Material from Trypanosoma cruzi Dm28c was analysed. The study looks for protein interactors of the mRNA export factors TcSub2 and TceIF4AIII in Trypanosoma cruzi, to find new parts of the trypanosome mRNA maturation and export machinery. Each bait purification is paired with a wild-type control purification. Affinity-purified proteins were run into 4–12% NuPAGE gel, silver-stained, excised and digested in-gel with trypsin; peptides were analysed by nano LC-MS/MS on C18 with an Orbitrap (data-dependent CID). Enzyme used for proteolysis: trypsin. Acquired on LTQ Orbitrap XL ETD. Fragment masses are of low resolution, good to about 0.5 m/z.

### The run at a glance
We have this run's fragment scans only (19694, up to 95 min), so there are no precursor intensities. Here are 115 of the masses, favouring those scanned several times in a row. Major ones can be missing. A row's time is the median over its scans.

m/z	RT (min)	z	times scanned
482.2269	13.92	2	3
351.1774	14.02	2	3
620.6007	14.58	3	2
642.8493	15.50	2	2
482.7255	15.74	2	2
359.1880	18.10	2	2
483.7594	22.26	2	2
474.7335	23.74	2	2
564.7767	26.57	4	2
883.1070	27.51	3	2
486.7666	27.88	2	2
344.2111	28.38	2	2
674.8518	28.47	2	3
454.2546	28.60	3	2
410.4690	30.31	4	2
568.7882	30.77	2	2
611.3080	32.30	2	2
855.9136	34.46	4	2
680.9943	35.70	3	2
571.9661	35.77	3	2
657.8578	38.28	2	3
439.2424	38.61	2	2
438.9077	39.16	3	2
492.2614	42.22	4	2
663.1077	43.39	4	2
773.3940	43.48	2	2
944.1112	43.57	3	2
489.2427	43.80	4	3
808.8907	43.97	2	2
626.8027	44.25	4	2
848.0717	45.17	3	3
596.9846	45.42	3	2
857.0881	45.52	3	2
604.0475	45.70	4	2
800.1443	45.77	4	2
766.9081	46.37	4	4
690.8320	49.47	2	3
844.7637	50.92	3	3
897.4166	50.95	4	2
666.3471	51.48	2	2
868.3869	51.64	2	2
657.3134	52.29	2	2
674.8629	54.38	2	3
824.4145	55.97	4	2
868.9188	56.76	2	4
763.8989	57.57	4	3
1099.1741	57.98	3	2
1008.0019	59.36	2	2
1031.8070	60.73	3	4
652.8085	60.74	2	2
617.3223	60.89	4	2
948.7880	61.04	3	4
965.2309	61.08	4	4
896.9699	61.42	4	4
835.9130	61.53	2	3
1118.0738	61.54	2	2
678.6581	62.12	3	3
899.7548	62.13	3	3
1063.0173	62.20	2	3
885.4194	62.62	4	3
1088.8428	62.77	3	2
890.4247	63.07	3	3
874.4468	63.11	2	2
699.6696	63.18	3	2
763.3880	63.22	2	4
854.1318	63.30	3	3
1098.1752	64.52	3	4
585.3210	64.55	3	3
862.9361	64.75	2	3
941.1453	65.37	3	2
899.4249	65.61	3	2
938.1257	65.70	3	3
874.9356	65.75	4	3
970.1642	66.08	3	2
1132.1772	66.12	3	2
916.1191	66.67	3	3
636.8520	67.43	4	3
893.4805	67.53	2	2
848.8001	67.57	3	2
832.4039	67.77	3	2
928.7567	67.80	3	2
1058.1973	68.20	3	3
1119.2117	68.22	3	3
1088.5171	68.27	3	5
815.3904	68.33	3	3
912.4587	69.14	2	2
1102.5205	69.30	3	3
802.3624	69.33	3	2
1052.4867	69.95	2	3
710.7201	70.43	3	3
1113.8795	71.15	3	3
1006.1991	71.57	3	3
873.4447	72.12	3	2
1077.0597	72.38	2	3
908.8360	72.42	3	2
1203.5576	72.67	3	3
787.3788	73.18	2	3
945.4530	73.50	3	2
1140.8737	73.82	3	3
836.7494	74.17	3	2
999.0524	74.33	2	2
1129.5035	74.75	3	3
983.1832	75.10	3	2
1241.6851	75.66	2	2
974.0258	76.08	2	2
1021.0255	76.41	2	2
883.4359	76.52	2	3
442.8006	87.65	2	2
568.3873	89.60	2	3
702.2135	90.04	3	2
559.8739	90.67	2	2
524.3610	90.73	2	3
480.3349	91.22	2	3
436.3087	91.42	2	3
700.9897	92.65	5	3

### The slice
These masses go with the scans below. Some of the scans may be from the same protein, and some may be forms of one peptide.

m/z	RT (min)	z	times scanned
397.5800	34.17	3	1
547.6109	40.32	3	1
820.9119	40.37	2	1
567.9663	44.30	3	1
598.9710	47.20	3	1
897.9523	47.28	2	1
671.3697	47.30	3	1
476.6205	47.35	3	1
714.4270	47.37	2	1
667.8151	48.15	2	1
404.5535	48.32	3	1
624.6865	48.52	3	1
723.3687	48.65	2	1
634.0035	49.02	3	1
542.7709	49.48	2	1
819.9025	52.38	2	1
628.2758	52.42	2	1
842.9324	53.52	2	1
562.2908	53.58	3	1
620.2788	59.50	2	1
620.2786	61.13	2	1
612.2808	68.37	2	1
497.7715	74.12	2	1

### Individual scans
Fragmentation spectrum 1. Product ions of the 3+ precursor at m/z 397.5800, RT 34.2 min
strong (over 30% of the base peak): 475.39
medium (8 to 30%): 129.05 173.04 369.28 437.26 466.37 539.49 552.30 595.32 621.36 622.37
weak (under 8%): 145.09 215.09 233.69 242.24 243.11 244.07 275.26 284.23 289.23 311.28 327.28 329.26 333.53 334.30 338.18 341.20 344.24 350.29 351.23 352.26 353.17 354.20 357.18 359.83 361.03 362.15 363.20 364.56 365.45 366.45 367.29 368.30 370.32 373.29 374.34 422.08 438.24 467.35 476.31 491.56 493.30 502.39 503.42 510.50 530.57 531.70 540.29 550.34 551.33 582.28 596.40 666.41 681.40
Marked peaks: 129.05 is y1-H2O, 242.24 is b2, 466.37 is y3, 467.35 is y3+i, 475.39 is y8^2, 539.49 is y9^2, 595.32 is y4, 666.41 is y5
Potential peptides: {"LKGILAEYRK": 0.98}
Source protein: ATPase alpha subunit (TCDM_07023, V5AVB0)

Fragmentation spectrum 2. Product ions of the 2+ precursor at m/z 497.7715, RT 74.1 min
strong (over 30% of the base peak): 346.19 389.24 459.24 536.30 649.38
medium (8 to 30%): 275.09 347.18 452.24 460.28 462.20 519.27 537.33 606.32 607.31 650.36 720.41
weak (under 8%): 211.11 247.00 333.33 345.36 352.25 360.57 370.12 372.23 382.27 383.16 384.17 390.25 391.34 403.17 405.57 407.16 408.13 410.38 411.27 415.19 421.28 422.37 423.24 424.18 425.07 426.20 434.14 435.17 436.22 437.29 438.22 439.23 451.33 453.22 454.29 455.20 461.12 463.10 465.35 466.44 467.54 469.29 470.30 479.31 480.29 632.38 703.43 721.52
Marked peaks: 275.09 is y2 or b2, 346.19 is b3, 372.23 is y3-NH3, 389.24 is y3, 390.25 is y3+i, 459.24 is b4, 460.28 is b4+i, 519.27 is y4-NH3, 536.30 is y4, 537.33 is y4+i, 606.32 is b5, 607.31 is b5+i, 632.38 is y5-NH3, 649.38 is y5, 650.36 is y5+i, 720.41 is y6 or b6
Potential peptides: {"[+27.9949]-FVALFNQK": 0.90}
Source protein: ATPase alpha subunit (TCDM_07023, V5AVB0)

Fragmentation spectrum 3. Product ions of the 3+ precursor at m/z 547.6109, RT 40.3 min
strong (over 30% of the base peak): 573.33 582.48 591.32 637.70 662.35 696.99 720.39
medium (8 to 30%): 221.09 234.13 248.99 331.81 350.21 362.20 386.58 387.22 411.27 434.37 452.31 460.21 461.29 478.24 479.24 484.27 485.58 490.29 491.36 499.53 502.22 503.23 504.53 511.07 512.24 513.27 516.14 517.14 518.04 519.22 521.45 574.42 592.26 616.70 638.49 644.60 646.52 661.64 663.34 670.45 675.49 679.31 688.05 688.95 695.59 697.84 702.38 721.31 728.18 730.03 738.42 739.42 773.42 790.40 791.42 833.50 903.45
Marked peaks: 221.09 is a2, 234.13 is y2, 350.21 is b3, 362.20 is y3, 452.31 is y7^2, 460.21 is b4-H2O, 461.29 is b4-H2O+i, 478.24 is b4, 479.24 is b4+i, 490.29 is b8^2, 573.33 is b5-H2O or y9-H2O^2, 582.48 is y9^2, 591.32 is b5, 592.26 is b5+i, 646.52 is y10^2, 662.35 is y5, 663.34 is y5+i, 696.99 is y11^2, 720.39 is b6-H2O, 721.31 is b6-H2O+i, 738.42 is b6, 790.40 is y6, 791.42 is y6+i, 833.50 is b7-H2O, 903.45 is y7
Potential peptides: {"[-17.0265]-QHTQLFLQHYQSK": 0.99}
Source protein: ATPase alpha subunit (TCDM_07023, V5AVB0)

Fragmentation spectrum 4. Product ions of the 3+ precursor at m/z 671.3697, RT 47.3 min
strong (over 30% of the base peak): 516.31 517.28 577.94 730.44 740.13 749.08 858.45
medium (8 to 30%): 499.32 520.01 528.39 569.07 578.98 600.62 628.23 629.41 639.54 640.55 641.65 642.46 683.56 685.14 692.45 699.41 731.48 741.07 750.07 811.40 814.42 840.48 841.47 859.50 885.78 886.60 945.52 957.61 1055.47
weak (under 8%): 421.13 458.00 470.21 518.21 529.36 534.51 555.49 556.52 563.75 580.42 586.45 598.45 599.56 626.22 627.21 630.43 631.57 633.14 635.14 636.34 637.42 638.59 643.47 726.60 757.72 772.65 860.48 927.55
Marked peaks: 499.32 is b5, 516.31 is y4, 517.28 is y4+i, 528.39 is b11^2, 569.07 is b12-H2O^2, 577.94 is b12^2, 586.45 is b6, 629.41 is y5, 630.43 is y5+i, 683.56 is b14-H2O^2, 692.45 is b14^2, 730.44 is y6, 731.48 is y6+i, 740.13 is b15-H2O^2, 749.08 is b15^2, 840.48 is y7-H2O, 858.45 is y7, 859.50 is y7+i, 927.55 is b10, 957.61 is y8, 1055.47 is b11
Potential peptides: {"KLAADSVGGQQVQTIPMIR": 0.99}
Source protein: ATPase alpha subunit (TCDM_07023, V5AVB0)

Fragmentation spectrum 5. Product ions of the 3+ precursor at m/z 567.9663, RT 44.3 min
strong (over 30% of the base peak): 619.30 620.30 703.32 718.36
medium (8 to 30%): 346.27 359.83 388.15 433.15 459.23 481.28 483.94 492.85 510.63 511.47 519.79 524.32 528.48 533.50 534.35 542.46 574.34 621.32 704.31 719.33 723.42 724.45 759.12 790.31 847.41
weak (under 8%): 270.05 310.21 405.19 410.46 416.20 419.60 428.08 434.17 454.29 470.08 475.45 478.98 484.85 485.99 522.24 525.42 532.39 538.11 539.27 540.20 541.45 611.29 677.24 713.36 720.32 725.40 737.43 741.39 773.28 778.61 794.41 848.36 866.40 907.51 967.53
Marked peaks: 359.83 is y6^2, 388.15 is y3, 459.23 is y4, 481.28 is b4-H2O or y8^2, 483.94 is b8-H2O^2, 492.85 is b8^2, 533.50 is b9-H2O^2, 542.46 is b9^2, 611.29 is b5-NH3, 619.30 is y5, 620.30 is y5+i, 718.36 is y6, 719.33 is y6+i, 723.42 is b6-H2O or y12^2, 724.45 is b6-NH3, 741.39 is b6, 847.41 is y7, 848.36 is y7+i
Potential peptides: {"QKLEELNEVC[+57.0215]AQLK": 0.99}
Source protein: C2 domain-containing protein (TCDM_11424, V5B4V3)

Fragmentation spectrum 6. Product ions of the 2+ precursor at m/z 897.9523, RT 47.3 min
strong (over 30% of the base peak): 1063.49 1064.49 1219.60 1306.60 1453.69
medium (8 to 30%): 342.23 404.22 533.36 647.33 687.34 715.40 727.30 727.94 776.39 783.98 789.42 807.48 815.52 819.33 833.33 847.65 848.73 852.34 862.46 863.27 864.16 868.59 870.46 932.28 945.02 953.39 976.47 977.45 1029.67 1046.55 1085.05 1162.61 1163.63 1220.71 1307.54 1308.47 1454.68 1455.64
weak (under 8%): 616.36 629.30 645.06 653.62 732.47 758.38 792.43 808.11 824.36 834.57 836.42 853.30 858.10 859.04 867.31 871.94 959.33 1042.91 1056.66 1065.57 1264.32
Marked peaks: 342.23 is b3, 404.22 is y3, 533.36 is y4, 616.36 is b6-NH3, 629.30 is y5-H2O, 647.33 is y5, 715.40 is b7-NH3, 727.30 is y13^2, 732.47 is b7, 758.38 is y6-H2O, 776.39 is y6, 783.98 is y14^2, 819.33 is b8, 976.47 is y8, 977.45 is y8+i, 1046.55 is y9-NH3, 1063.49 is y9, 1064.49 is y9+i, 1162.61 is y10, 1163.63 is y10+i, 1219.60 is y11, 1220.71 is y11+i, 1306.60 is y12, 1307.54 is y12+i, 1453.69 is y13, 1454.68 is y13+i
Potential peptides: {"NNIFSGVSSIENETKR": 0.99}
Source protein: a variant or close relative of C2 domain-containing protein (TCDM_11424, V5B4V3)

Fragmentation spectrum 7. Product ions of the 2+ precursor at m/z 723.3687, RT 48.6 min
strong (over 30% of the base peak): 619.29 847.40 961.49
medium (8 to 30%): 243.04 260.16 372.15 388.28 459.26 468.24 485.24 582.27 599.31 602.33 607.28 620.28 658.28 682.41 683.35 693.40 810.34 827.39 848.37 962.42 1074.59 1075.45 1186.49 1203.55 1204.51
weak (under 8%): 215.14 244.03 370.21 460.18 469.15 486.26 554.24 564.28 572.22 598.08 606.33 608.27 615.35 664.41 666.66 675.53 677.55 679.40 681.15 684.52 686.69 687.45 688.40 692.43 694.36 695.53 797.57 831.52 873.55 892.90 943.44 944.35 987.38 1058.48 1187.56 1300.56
Relative to scan 5, this peptide measures about 256.15 Da lighter. The peaks in common include scan 5's y3, y4, y5 and y7. Shifted by that mass: scan 5's b6 to 485.24 (b4 here).
Marked peaks: 215.14 is a2, 243.04 is b2, 260.16 is y2, 370.21 is y3-H2O, 372.15 is b3, 388.28 is y3, 459.26 is y4, 460.18 is y4+i, 468.24 is b4-NH3, 485.24 is b4, 486.26 is b4+i, 582.27 is b5-NH3, 599.31 is b5, 602.33 is y10^2 or y5-NH3, 619.29 is y5, 620.28 is y5+i, 810.34 is b7-NH3, 827.39 is b7, 847.40 is y7, 848.37 is y7+i, 943.44 is y8-H2O, 961.49 is y8, 962.42 is y8+i, 987.38 is b8, 1058.48 is b9, 1074.59 is y9, 1075.45 is y9+i, 1186.49 is b10, 1187.56 is b10+i, 1203.55 is y10, 1204.51 is y10+i
Potential peptides: {"LEELNEVC[+57.0215]AQLK": 0.99}
Source protein: C2 domain-containing protein (TCDM_11424, V5B4V3)

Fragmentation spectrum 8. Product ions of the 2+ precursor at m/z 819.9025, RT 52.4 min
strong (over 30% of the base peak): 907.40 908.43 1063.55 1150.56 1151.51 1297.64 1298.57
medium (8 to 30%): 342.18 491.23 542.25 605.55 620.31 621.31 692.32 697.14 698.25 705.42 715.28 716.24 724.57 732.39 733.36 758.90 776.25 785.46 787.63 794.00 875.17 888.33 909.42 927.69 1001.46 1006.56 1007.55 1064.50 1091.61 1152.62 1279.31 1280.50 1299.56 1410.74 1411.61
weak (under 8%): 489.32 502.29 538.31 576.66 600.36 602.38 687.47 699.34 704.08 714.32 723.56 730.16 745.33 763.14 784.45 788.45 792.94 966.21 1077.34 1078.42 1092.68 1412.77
Against scan 6, this peptide measures about 156.10 Da lighter. The peaks in common include that scan's b3 and b7. Moved by the same mass: scan 6's y5 to 491.23 (y4 here), y6 to 620.31 (y5 here), y9 to 907.40 (y8 here), y10 to 1006.56 (y9 here), y11 to 1063.55 (y10 here).
Marked peaks: 342.18 is b3, 489.32 is b4, 491.23 is y4, 602.38 is y5-H2O, 620.31 is y5, 621.31 is y5+i, 714.32 is b7-H2O, 715.28 is b7-NH3 or y6-H2O, 732.39 is b7, 733.36 is y6, 763.14 is y14^2, 888.33 is b9-H2O, 907.40 is y8, 908.43 is y8+i, 1001.46 is b10-H2O, 1006.56 is y9, 1007.55 is y9+i, 1063.55 is y10, 1064.50 is y10+i, 1150.56 is y11, 1151.51 is y11+i, 1297.64 is y12, 1298.57 is y12+i, 1410.74 is y13, 1411.61 is y13+i
Potential peptides: {"NNIFSGVSSIENETK": 0.99}
Source protein: a variant or close relative of C2 domain-containing protein (TCDM_11424, V5B4V3)

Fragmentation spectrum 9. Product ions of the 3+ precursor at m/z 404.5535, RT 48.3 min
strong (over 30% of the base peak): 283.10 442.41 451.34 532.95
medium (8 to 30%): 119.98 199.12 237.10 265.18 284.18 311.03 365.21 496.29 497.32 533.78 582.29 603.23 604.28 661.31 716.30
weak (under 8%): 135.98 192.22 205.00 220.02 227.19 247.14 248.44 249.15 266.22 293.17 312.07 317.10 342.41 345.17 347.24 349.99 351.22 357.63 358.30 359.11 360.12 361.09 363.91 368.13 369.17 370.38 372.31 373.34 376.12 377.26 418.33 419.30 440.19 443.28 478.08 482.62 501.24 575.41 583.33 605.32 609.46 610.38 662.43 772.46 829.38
Marked peaks: 119.98 is immonium F, 135.98 is immonium Y, 283.10 is a2, 284.18 is y2, 311.03 is b2, 365.21 is y3-H2O, 440.19 is b3, 442.41 is y7-H2O^2, 451.34 is y7^2, 496.29 is y4, 497.32 is y4+i, 532.95 is y8^2, 603.23 is b4, 609.46 is y5, 610.38 is y5+i, 716.30 is b5, 772.46 is y6, 829.38 is b6
Potential peptides: {"FYEYLLVHK": 0.99}
Source protein: ATPase alpha subunit (TCDM_07023, V5AVB0)

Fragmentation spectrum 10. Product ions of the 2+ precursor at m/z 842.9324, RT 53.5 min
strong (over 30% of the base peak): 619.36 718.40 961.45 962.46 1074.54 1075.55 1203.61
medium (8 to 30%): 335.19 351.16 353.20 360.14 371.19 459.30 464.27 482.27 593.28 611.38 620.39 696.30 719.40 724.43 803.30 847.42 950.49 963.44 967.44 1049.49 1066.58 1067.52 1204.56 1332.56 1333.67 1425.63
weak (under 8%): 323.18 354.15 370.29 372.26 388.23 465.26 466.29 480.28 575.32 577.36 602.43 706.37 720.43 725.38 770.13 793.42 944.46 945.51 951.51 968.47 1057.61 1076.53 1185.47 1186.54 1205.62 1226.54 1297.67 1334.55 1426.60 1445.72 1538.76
Against scan 5, this peptide measures about 17.03 Da lighter. Recurring here: that scan's y3, y4, y5, y6 and y7. Moved by the same mass: scan 5's b6 to 724.43.
Marked peaks: 335.19 is b3-H2O, 353.20 is b3, 370.29 is y3-H2O, 371.19 is y3-NH3, 388.23 is y3, 459.30 is y4, 464.27 is b4-H2O, 482.27 is b4, 593.28 is b5-H2O, 611.38 is b5, 619.36 is y5, 620.39 is y5+i, 696.30 is a6, 706.37 is b6-H2O, 718.40 is y6, 719.40 is y6+i, 724.43 is b6, 725.38 is b6+i, 847.42 is y7, 944.46 is y8-NH3, 945.51 is y8-NH3+i, 950.49 is b8-NH3, 951.51 is b8-NH3+i, 961.45 is y8, 962.46 is y8+i, 967.44 is b8, 968.47 is b8+i, 1049.49 is b9-NH3, 1057.61 is y9-NH3, 1066.58 is b9, 1067.52 is b9+i, 1074.54 is y9, 1075.55 is y9+i, 1186.54 is y10-NH3, 1203.61 is y10, 1204.56 is y10+i, 1226.54 is b10, 1297.67 is b11, 1332.56 is y11, 1333.67 is y11+i, 1425.63 is b12, 1426.60 is b12+i, 1445.72 is y12, 1538.76 is b13
Potential peptides: {"[-17.0265]-QKLEELNEVC[+57.0215]AQLK": 0.99}
Source protein: C2 domain-containing protein (TCDM_11424, V5B4V3)

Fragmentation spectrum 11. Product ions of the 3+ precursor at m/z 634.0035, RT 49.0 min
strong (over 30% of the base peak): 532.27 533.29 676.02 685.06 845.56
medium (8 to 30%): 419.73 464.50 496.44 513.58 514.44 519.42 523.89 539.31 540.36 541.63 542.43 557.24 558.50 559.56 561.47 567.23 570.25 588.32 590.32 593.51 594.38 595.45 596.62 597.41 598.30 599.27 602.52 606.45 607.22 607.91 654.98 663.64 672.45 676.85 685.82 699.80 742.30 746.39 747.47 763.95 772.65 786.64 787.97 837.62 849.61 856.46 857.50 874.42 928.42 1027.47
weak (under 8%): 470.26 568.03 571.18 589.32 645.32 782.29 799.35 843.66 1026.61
Marked peaks: 464.50 is b10^2, 532.27 is y4, 533.29 is y4+i, 557.24 is b6, 645.32 is y5, 672.45 is y12^2, 676.02 is b14-H2O^2, 685.06 is b14^2, 746.39 is y6, 782.29 is b9-NH3, 799.35 is b9, 856.46 is y7-H2O, 874.42 is y7, 1026.61 is b11
Potential peptides: {"LAADSVGGQQVQTIPM[+15.9949]IR": 0.90}
Source protein: ATPase alpha subunit (TCDM_07023, V5AVB0)

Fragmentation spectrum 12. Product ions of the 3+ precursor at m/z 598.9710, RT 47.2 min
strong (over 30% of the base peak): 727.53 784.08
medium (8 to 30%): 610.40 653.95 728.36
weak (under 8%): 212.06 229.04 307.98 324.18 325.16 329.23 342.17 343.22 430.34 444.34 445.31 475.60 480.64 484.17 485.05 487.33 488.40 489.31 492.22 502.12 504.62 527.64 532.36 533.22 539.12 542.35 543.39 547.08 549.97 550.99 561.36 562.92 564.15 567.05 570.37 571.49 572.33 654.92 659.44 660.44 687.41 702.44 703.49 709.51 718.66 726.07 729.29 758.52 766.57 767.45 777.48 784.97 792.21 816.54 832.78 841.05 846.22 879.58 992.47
The same neutral mass as scan 6, in a different charge state and at about the same time. Shared peaks include that scan's b3, y13^2 and y14^2.
Marked peaks: 212.06 is b2-NH3, 229.04 is b2, 325.16 is b3-NH3, 342.17 is b3, 532.36 is y9^2, 610.40 is y11^2, 653.95 is y12^2, 727.53 is y13^2, 784.08 is y14^2
Potential peptides: {"NNIFSGVSSIENETKR": 0.99}
Source protein: a variant or close relative of C2 domain-containing protein (TCDM_11424, V5B4V3)

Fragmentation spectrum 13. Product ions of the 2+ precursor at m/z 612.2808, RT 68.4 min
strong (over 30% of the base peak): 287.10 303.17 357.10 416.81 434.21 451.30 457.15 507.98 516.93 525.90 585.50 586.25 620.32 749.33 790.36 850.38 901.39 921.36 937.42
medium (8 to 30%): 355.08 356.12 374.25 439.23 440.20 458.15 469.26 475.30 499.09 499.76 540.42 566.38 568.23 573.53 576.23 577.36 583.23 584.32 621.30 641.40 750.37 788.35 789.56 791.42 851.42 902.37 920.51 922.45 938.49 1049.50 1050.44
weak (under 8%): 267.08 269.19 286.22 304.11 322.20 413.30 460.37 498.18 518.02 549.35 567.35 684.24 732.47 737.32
Marked peaks: 269.19 is b2-H2O, 286.22 is y2-NH3, 287.10 is b2, 303.17 is y2, 356.12 is b3-H2O, 374.25 is b3, 434.21 is y3, 460.37 is y7-H2O^2, 469.26 is y7^2, 475.30 is b4, 525.90 is y8^2, 576.23 is a5, 586.25 is b5-H2O, 620.32 is y4, 621.30 is y4+i, 749.33 is y5, 750.37 is y5+i, 790.36 is b6, 791.42 is b6+i, 850.38 is y6, 851.42 is y6+i, 921.36 is b7, 922.45 is b7+i, 937.42 is y7, 938.49 is y7+i, 1049.50 is b8, 1050.44 is y8
Potential peptides: {"[+42.0106]-MLSTEWMQR": 0.99}
Source protein: C2 domain-containing protein (TCDM_11424, V5B4V3)

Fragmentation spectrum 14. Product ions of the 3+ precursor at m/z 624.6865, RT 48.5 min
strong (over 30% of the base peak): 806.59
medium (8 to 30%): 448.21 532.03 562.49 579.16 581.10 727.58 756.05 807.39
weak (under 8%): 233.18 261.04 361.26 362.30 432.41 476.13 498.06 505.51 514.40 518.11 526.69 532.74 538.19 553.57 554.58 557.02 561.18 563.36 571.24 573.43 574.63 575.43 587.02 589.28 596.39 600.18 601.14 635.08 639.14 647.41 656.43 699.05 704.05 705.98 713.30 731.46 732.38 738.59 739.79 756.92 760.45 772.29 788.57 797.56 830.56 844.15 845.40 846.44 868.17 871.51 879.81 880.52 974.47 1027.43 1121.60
Marked peaks: 233.18 is a2, 261.04 is b2, 448.21 is y4, 532.03 is y16-H2O^3, 557.02 is y11^2, 561.18 is y5, 562.49 is b11-H2O^2, 571.24 is b11^2, 581.10 is y17-H2O^3, 635.08 is y12^2, 656.43 is b13^2, 699.05 is y13^2, 727.58 is y14^2, 731.46 is y7, 732.38 is y7+i, 756.05 is y15^2, 806.59 is y16^2, 845.40 is y8, 846.44 is y8+i
Potential peptides: {"LFTGGQRPAVNIGLSVSR": 0.99}
Source protein: ATPase alpha subunit (TCDM_07023, V5AVB0)

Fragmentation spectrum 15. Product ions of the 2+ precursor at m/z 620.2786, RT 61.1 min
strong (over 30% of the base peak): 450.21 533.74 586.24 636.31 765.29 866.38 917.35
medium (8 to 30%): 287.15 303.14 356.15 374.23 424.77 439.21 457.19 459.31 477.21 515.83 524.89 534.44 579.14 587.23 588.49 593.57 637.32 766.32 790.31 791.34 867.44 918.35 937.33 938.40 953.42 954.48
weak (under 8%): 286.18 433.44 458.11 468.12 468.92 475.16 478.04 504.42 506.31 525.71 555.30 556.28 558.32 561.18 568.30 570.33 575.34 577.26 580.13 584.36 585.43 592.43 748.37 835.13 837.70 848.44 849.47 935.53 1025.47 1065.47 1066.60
Against scan 13, the neutral mass is about 16.00 Da heavier. The peaks in common include that scan's b2, b3, b4, b6 and y2. Shifted by that mass: that scan's b7 to 937.33, b8 to 1065.47, y3 to 450.21, y4 to 636.31, y5 to 765.29.
Marked peaks: 286.18 is y2-NH3, 287.15 is b2, 303.14 is y2, 356.15 is b3-H2O, 374.23 is b3, 450.21 is y3, 457.19 is b4-H2O, 458.11 is b4-H2O+i, 475.16 is b4, 477.21 is y7^2, 524.89 is y8-H2O^2, 533.74 is y8^2, 586.24 is b5-H2O, 587.23 is b5-H2O+i, 636.31 is y4, 637.32 is y4+i, 748.37 is y5-NH3, 765.29 is y5, 766.32 is y5+i, 790.31 is b6, 791.34 is b6+i, 848.44 is y6-H2O, 866.38 is y6, 867.44 is y6+i, 937.33 is b7, 938.40 is b7+i, 953.42 is y7, 954.48 is y7+i, 1065.47 is b8
Potential peptides: {"[+42.0106]-MLSTEWM[+15.9949]QR": 0.99}
Source protein: C2 domain-containing protein (TCDM_11424, V5B4V3)

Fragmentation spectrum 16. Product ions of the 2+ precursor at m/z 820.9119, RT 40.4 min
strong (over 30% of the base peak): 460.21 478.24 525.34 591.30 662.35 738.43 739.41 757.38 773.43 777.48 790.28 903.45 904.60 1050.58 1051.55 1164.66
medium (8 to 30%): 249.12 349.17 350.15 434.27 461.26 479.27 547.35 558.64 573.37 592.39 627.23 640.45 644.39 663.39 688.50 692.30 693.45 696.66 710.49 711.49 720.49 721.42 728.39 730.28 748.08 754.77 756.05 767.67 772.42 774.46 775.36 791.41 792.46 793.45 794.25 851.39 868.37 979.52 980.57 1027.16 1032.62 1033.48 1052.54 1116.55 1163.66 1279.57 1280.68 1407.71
Same neutral mass as scan 3, in a different charge state and at about the same time. Recurring here: scan 3's b3, b4, b5, b6, y5, y6 and y7.
Marked peaks: 249.12 is b2, 350.15 is b3, 460.21 is b4-H2O, 478.24 is b4, 479.27 is b4+i, 525.34 is y4, 573.37 is b5-H2O or y9-H2O^2, 591.30 is b5, 592.39 is b5+i, 640.45 is b10^2, 644.39 is y5-H2O, 662.35 is y5, 663.39 is y5+i, 738.43 is b6, 748.08 is b12^2, 772.42 is y6-H2O, 773.43 is y6-NH3, 774.46 is y6-NH3+i, 790.28 is y6, 791.41 is y6+i, 851.39 is b7, 903.45 is y7, 904.60 is y7+i, 979.52 is b8, 980.57 is b8+i, 1050.58 is y8, 1051.55 is y8+i, 1116.55 is b9, 1163.66 is y9, 1279.57 is b10, 1280.68 is b10+i, 1407.71 is b11
Potential peptides: {"[-17.0265]-QHTQLFLQHYQSK": 0.99}
Source protein: ATPase alpha subunit (TCDM_07023, V5AVB0)

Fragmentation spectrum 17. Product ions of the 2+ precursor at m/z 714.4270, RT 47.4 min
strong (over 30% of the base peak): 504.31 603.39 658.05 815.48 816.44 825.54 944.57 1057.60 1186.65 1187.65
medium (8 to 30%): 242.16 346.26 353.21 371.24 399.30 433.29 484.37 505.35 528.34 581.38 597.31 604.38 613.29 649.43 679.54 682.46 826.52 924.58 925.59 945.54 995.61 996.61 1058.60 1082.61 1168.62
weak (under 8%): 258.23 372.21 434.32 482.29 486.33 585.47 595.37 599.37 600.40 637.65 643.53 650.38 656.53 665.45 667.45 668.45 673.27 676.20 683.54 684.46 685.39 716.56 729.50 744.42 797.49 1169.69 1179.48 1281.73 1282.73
Marked peaks: 242.16 is b2, 258.23 is y2-NH3, 346.26 is y3, 353.21 is b3-H2O, 371.24 is b3, 372.21 is b3+i, 399.30 is y8-H2O^2, 433.29 is y4, 434.32 is y4+i, 484.37 is b4, 486.33 is y5-H2O, 504.31 is y5, 505.35 is y5+i, 595.37 is b5-H2O, 603.39 is y6, 604.38 is y6+i, 613.29 is b5, 658.05 is y12^2, 684.46 is a6, 716.56 is y7, 815.48 is y8, 816.44 is y8+i, 825.54 is b7, 826.52 is b7+i, 924.58 is b8, 925.59 is b8+i, 944.57 is y9, 945.54 is y9+i, 995.61 is b9, 996.61 is b9+i, 1057.60 is y10, 1058.60 is y10+i, 1082.61 is b10, 1168.62 is y11-H2O, 1186.65 is y11, 1187.65 is y11+i, 1281.73 is b12, 1282.73 is b12+i
Potential peptides: {"IKELEVLVASAQK": 0.99}
Source protein: a variant or close relative of C2 domain-containing protein (TCDM_11424, V5B4V3)

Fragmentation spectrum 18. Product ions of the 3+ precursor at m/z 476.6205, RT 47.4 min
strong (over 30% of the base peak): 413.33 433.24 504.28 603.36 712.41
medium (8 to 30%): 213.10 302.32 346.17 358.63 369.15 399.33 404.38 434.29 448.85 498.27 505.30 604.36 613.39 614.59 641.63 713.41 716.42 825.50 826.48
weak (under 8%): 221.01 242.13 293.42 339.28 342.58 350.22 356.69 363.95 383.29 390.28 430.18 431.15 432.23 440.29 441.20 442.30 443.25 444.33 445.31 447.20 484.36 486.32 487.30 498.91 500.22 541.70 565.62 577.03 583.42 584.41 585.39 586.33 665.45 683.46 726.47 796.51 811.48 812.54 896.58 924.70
Same neutral mass as scan 17, at another charge and at about the same time. The peaks in common include that scan's b5, b7, b8, y3, y4, y5, y6 and y7.
Marked peaks: 242.13 is b2, 302.32 is y6^2, 346.17 is y3, 356.69 is b6^2, 358.63 is y7^2, 399.33 is y8-H2O^2, 404.38 is b7-H2O^2, 413.33 is b7^2, 433.24 is y4, 434.29 is y4+i, 484.36 is b4, 486.32 is y5-H2O, 498.27 is b9^2, 504.28 is y5, 505.30 is y5+i, 603.36 is y6, 604.36 is y6+i, 613.39 is b5, 641.63 is b12^2, 712.41 is b6, 713.41 is b6+i, 716.42 is y7, 825.50 is b7, 826.48 is b7+i, 924.70 is b8
Potential peptides: {"IKELEVLVASAQK": 0.99}
Source protein: a variant or close relative of C2 domain-containing protein (TCDM_11424, V5B4V3)

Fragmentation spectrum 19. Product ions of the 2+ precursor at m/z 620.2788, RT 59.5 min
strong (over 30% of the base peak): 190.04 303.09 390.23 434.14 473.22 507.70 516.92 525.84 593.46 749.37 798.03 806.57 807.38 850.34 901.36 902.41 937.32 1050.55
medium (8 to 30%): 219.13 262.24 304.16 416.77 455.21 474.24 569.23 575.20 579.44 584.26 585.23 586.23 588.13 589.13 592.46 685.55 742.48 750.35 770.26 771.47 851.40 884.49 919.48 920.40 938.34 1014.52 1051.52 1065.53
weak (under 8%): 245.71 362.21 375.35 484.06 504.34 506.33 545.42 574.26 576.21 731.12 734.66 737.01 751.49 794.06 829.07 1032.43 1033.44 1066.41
Compared with scan 13, the neutral mass is about 16.00 Da heavier. The peaks in common include that scan's y3, y5, y6, y8 and y8^2. Shifted by that mass: that scan's b3 to 390.23, b8 to 1065.53.
Marked peaks: 190.04 is b1, 303.09 is y2 or b2, 362.21 is a3, 375.35 is y5^2, 390.23 is b3, 416.77 is y6-H2O^2, 434.14 is y3, 525.84 is y8^2, 749.37 is y5, 750.35 is y5+i, 850.34 is y6, 851.40 is y6+i, 937.32 is y7 or b7, 1032.43 is y8-H2O, 1033.44 is y8-NH3, 1050.55 is y8, 1051.52 is y8+i, 1065.53 is b8, 1066.41 is b8+i
Potential peptides: {"[+42.0106]-M[+15.9949]LSTEWMQR": 0.99}
Source protein: C2 domain-containing protein (TCDM_11424, V5B4V3)

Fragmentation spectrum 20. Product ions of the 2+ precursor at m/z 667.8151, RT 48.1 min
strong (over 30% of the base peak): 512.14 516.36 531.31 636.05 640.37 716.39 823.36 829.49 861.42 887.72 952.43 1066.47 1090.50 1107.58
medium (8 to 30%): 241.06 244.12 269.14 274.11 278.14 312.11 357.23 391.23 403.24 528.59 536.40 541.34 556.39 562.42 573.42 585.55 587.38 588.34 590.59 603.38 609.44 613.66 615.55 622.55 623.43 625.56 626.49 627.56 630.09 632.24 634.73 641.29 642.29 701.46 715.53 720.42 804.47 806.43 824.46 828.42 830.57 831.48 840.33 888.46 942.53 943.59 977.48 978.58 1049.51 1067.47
Marked peaks: 241.06 is a2, 269.14 is b2, 274.11 is y2, 403.24 is y3, 512.14 is b4, 531.31 is y4, 642.29 is y5-H2O, 804.47 is b6, 823.36 is y6, 824.46 is y6+i, 952.43 is y7, 1066.47 is y8, 1067.47 is y8+i
Potential peptides: {"[+26.0157]-ELNEYEQEVR": 0.85, "anything else": 0.15}
Source protein: C2 domain-containing protein (TCDM_11424, V5B4V3)

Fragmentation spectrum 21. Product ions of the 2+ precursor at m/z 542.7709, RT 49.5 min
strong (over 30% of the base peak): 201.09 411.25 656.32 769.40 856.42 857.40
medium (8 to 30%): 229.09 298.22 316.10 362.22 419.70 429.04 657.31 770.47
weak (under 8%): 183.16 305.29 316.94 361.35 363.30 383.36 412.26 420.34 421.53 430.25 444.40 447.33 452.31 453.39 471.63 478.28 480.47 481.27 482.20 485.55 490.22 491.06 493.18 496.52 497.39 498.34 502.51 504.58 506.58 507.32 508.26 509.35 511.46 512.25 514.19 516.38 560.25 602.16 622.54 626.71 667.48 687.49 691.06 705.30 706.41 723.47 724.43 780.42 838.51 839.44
Marked peaks: 201.09 is a2, 229.09 is b2, 298.22 is b3-H2O, 305.29 is y3, 316.10 is b3, 362.22 is y4, 363.30 is y4+i, 411.25 is b4-H2O, 419.70 is y8-H2O^2, 429.04 is y8^2 or b4, 507.32 is y5-H2O, 560.25 is b5, 656.32 is y6, 657.31 is y6+i, 705.30 is b6-H2O, 706.41 is b6-H2O+i, 723.47 is b6, 724.43 is b6+i, 769.40 is y7, 770.47 is y7+i, 780.42 is b7, 838.51 is y8-H2O, 856.42 is y8, 857.40 is y8+i
Potential peptides: {"DLSIMYGSAK": 0.99}
Source protein: ATPase alpha subunit (TCDM_07023, V5AVB0)

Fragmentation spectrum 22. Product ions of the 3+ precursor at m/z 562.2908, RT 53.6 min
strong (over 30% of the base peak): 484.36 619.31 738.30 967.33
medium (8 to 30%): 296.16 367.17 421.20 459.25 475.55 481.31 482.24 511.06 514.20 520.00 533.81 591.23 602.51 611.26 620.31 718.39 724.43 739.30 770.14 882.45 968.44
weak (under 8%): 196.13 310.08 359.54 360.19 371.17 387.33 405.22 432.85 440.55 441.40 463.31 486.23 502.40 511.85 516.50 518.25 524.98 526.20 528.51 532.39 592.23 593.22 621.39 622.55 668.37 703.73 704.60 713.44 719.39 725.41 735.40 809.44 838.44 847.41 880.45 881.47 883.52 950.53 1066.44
The same neutral mass as scan 10, at another charge and at about the same time. Shared peaks include that scan's b5, b6, b8, b9, y4, y5, y6 and y7.
Marked peaks: 371.17 is y3-NH3, 459.25 is y4, 481.31 is y8^2, 482.24 is b4, 484.36 is b8^2, 533.81 is b9^2, 602.51 is y10^2, 611.26 is b5, 619.31 is y5, 620.31 is y5+i, 713.44 is b12^2, 718.39 is y6, 719.39 is y6+i, 724.43 is b6, 725.41 is b6+i, 770.14 is b13^2, 838.44 is b7, 847.41 is y7, 967.33 is b8, 968.44 is b8+i, 1066.44 is b9
Potential peptides: {"[-17.0265]-QKLEELNEVC[+57.0215]AQLK": 0.99}
Source protein: C2 domain-containing protein (TCDM_11424, V5B4V3)

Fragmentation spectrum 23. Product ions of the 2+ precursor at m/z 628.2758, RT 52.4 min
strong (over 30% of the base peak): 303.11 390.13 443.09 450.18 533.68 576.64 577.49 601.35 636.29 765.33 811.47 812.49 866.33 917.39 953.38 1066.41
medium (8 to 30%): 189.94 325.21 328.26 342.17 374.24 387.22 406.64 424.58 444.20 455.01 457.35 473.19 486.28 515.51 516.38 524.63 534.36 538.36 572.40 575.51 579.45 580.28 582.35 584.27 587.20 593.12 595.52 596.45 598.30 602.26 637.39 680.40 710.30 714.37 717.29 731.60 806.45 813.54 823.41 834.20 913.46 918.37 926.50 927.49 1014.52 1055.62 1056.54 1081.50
Relative to scan 19, this peptide measures about 15.99 Da heavier. The peaks in common include scan 19's b1 and b3. Moved by the same mass: that scan's b8 to 1081.50, y3 to 450.18, y5 to 765.33, y6 to 866.33, y8 to 1066.41.
Marked peaks: 189.94 is b1, 303.11 is y2 or b2, 390.13 is b3, 450.18 is y3, 473.19 is b4-H2O, 533.68 is y8^2, 636.29 is y4, 637.39 is y4+i, 765.33 is y5, 806.45 is b6, 866.33 is y6, 953.38 is y7, 1066.41 is y8, 1081.50 is b8
Potential peptides: {"[+42.0106]-M[+15.9949]LSTEWM[+15.9949]QR": 0.99}
Source protein: C2 domain-containing protein (TCDM_11424, V5B4V3)

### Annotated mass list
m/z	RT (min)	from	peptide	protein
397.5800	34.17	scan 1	LKGILAEYRK	ATPase alpha subunit (V5AVB0)
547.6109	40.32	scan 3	[-17.0265]-QHTQLFLQHYQSK	ATPase alpha subunit (V5AVB0)
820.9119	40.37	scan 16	[-17.0265]-QHTQLFLQHYQSK	ATPase alpha subunit (V5AVB0)
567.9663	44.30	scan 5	QKLEELNEVC[+57.0215]AQLK	C2 domain-containing protein (V5B4V3)
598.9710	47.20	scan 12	NNIFSGVSSIENETKR	a variant or close relative of C2 domain-containing protein (V5B4V3)
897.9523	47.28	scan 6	NNIFSGVSSIENETKR	a variant or close relative of C2 domain-containing protein (V5B4V3)
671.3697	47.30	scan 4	KLAADSVGGQQVQTIPMIR	ATPase alpha subunit (V5AVB0)
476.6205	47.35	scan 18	IKELEVLVASAQK	a variant or close relative of C2 domain-containing protein (V5B4V3)
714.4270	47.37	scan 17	IKELEVLVASAQK	a variant or close relative of C2 domain-containing protein (V5B4V3)
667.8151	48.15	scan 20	[+26.0157]-ELNEYEQEVR	C2 domain-containing protein (V5B4V3)
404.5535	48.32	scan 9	FYEYLLVHK	ATPase alpha subunit (V5AVB0)
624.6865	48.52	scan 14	LFTGGQRPAVNIGLSVSR	ATPase alpha subunit (V5AVB0)
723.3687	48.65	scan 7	LEELNEVC[+57.0215]AQLK	C2 domain-containing protein (V5B4V3)
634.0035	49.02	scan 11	LAADSVGGQQVQTIPM[+15.9949]IR	ATPase alpha subunit (V5AVB0)
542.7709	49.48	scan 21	DLSIMYGSAK	ATPase alpha subunit (V5AVB0)
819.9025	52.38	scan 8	NNIFSGVSSIENETK	a variant or close relative of C2 domain-containing protein (V5B4V3)
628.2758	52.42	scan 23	[+42.0106]-M[+15.9949]LSTEWM[+15.9949]QR	C2 domain-containing protein (V5B4V3)
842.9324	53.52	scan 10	[-17.0265]-QKLEELNEVC[+57.0215]AQLK	C2 domain-containing protein (V5B4V3)
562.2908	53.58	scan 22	[-17.0265]-QKLEELNEVC[+57.0215]AQLK	C2 domain-containing protein (V5B4V3)
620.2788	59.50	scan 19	[+42.0106]-M[+15.9949]LSTEWMQR	C2 domain-containing protein (V5B4V3)
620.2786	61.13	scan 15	[+42.0106]-MLSTEWM[+15.9949]QR	C2 domain-containing protein (V5B4V3)
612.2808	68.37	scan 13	[+42.0106]-MLSTEWMQR	C2 domain-containing protein (V5B4V3)
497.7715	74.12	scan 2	[+27.9949]-FVALFNQK	ATPase alpha subunit (V5AVB0)

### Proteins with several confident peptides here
- Scans 1, 2, 3, 4, 9, 11, 14, 16 and 21: 8 peptides of ATPase alpha subunit (TCDM_07023, V5AVB0). These scans cover residues 390-407, 424-451, 455-462, 492-510 and 545-557 of its 581 residues.
- Scans 5, 6, 7, 8, 10, 12, 13, 15, 17, 18, 19, 20, 22 and 23: 7 peptides of C2 domain-containing protein (TCDM_11424, V5B4V3) or of its close relatives.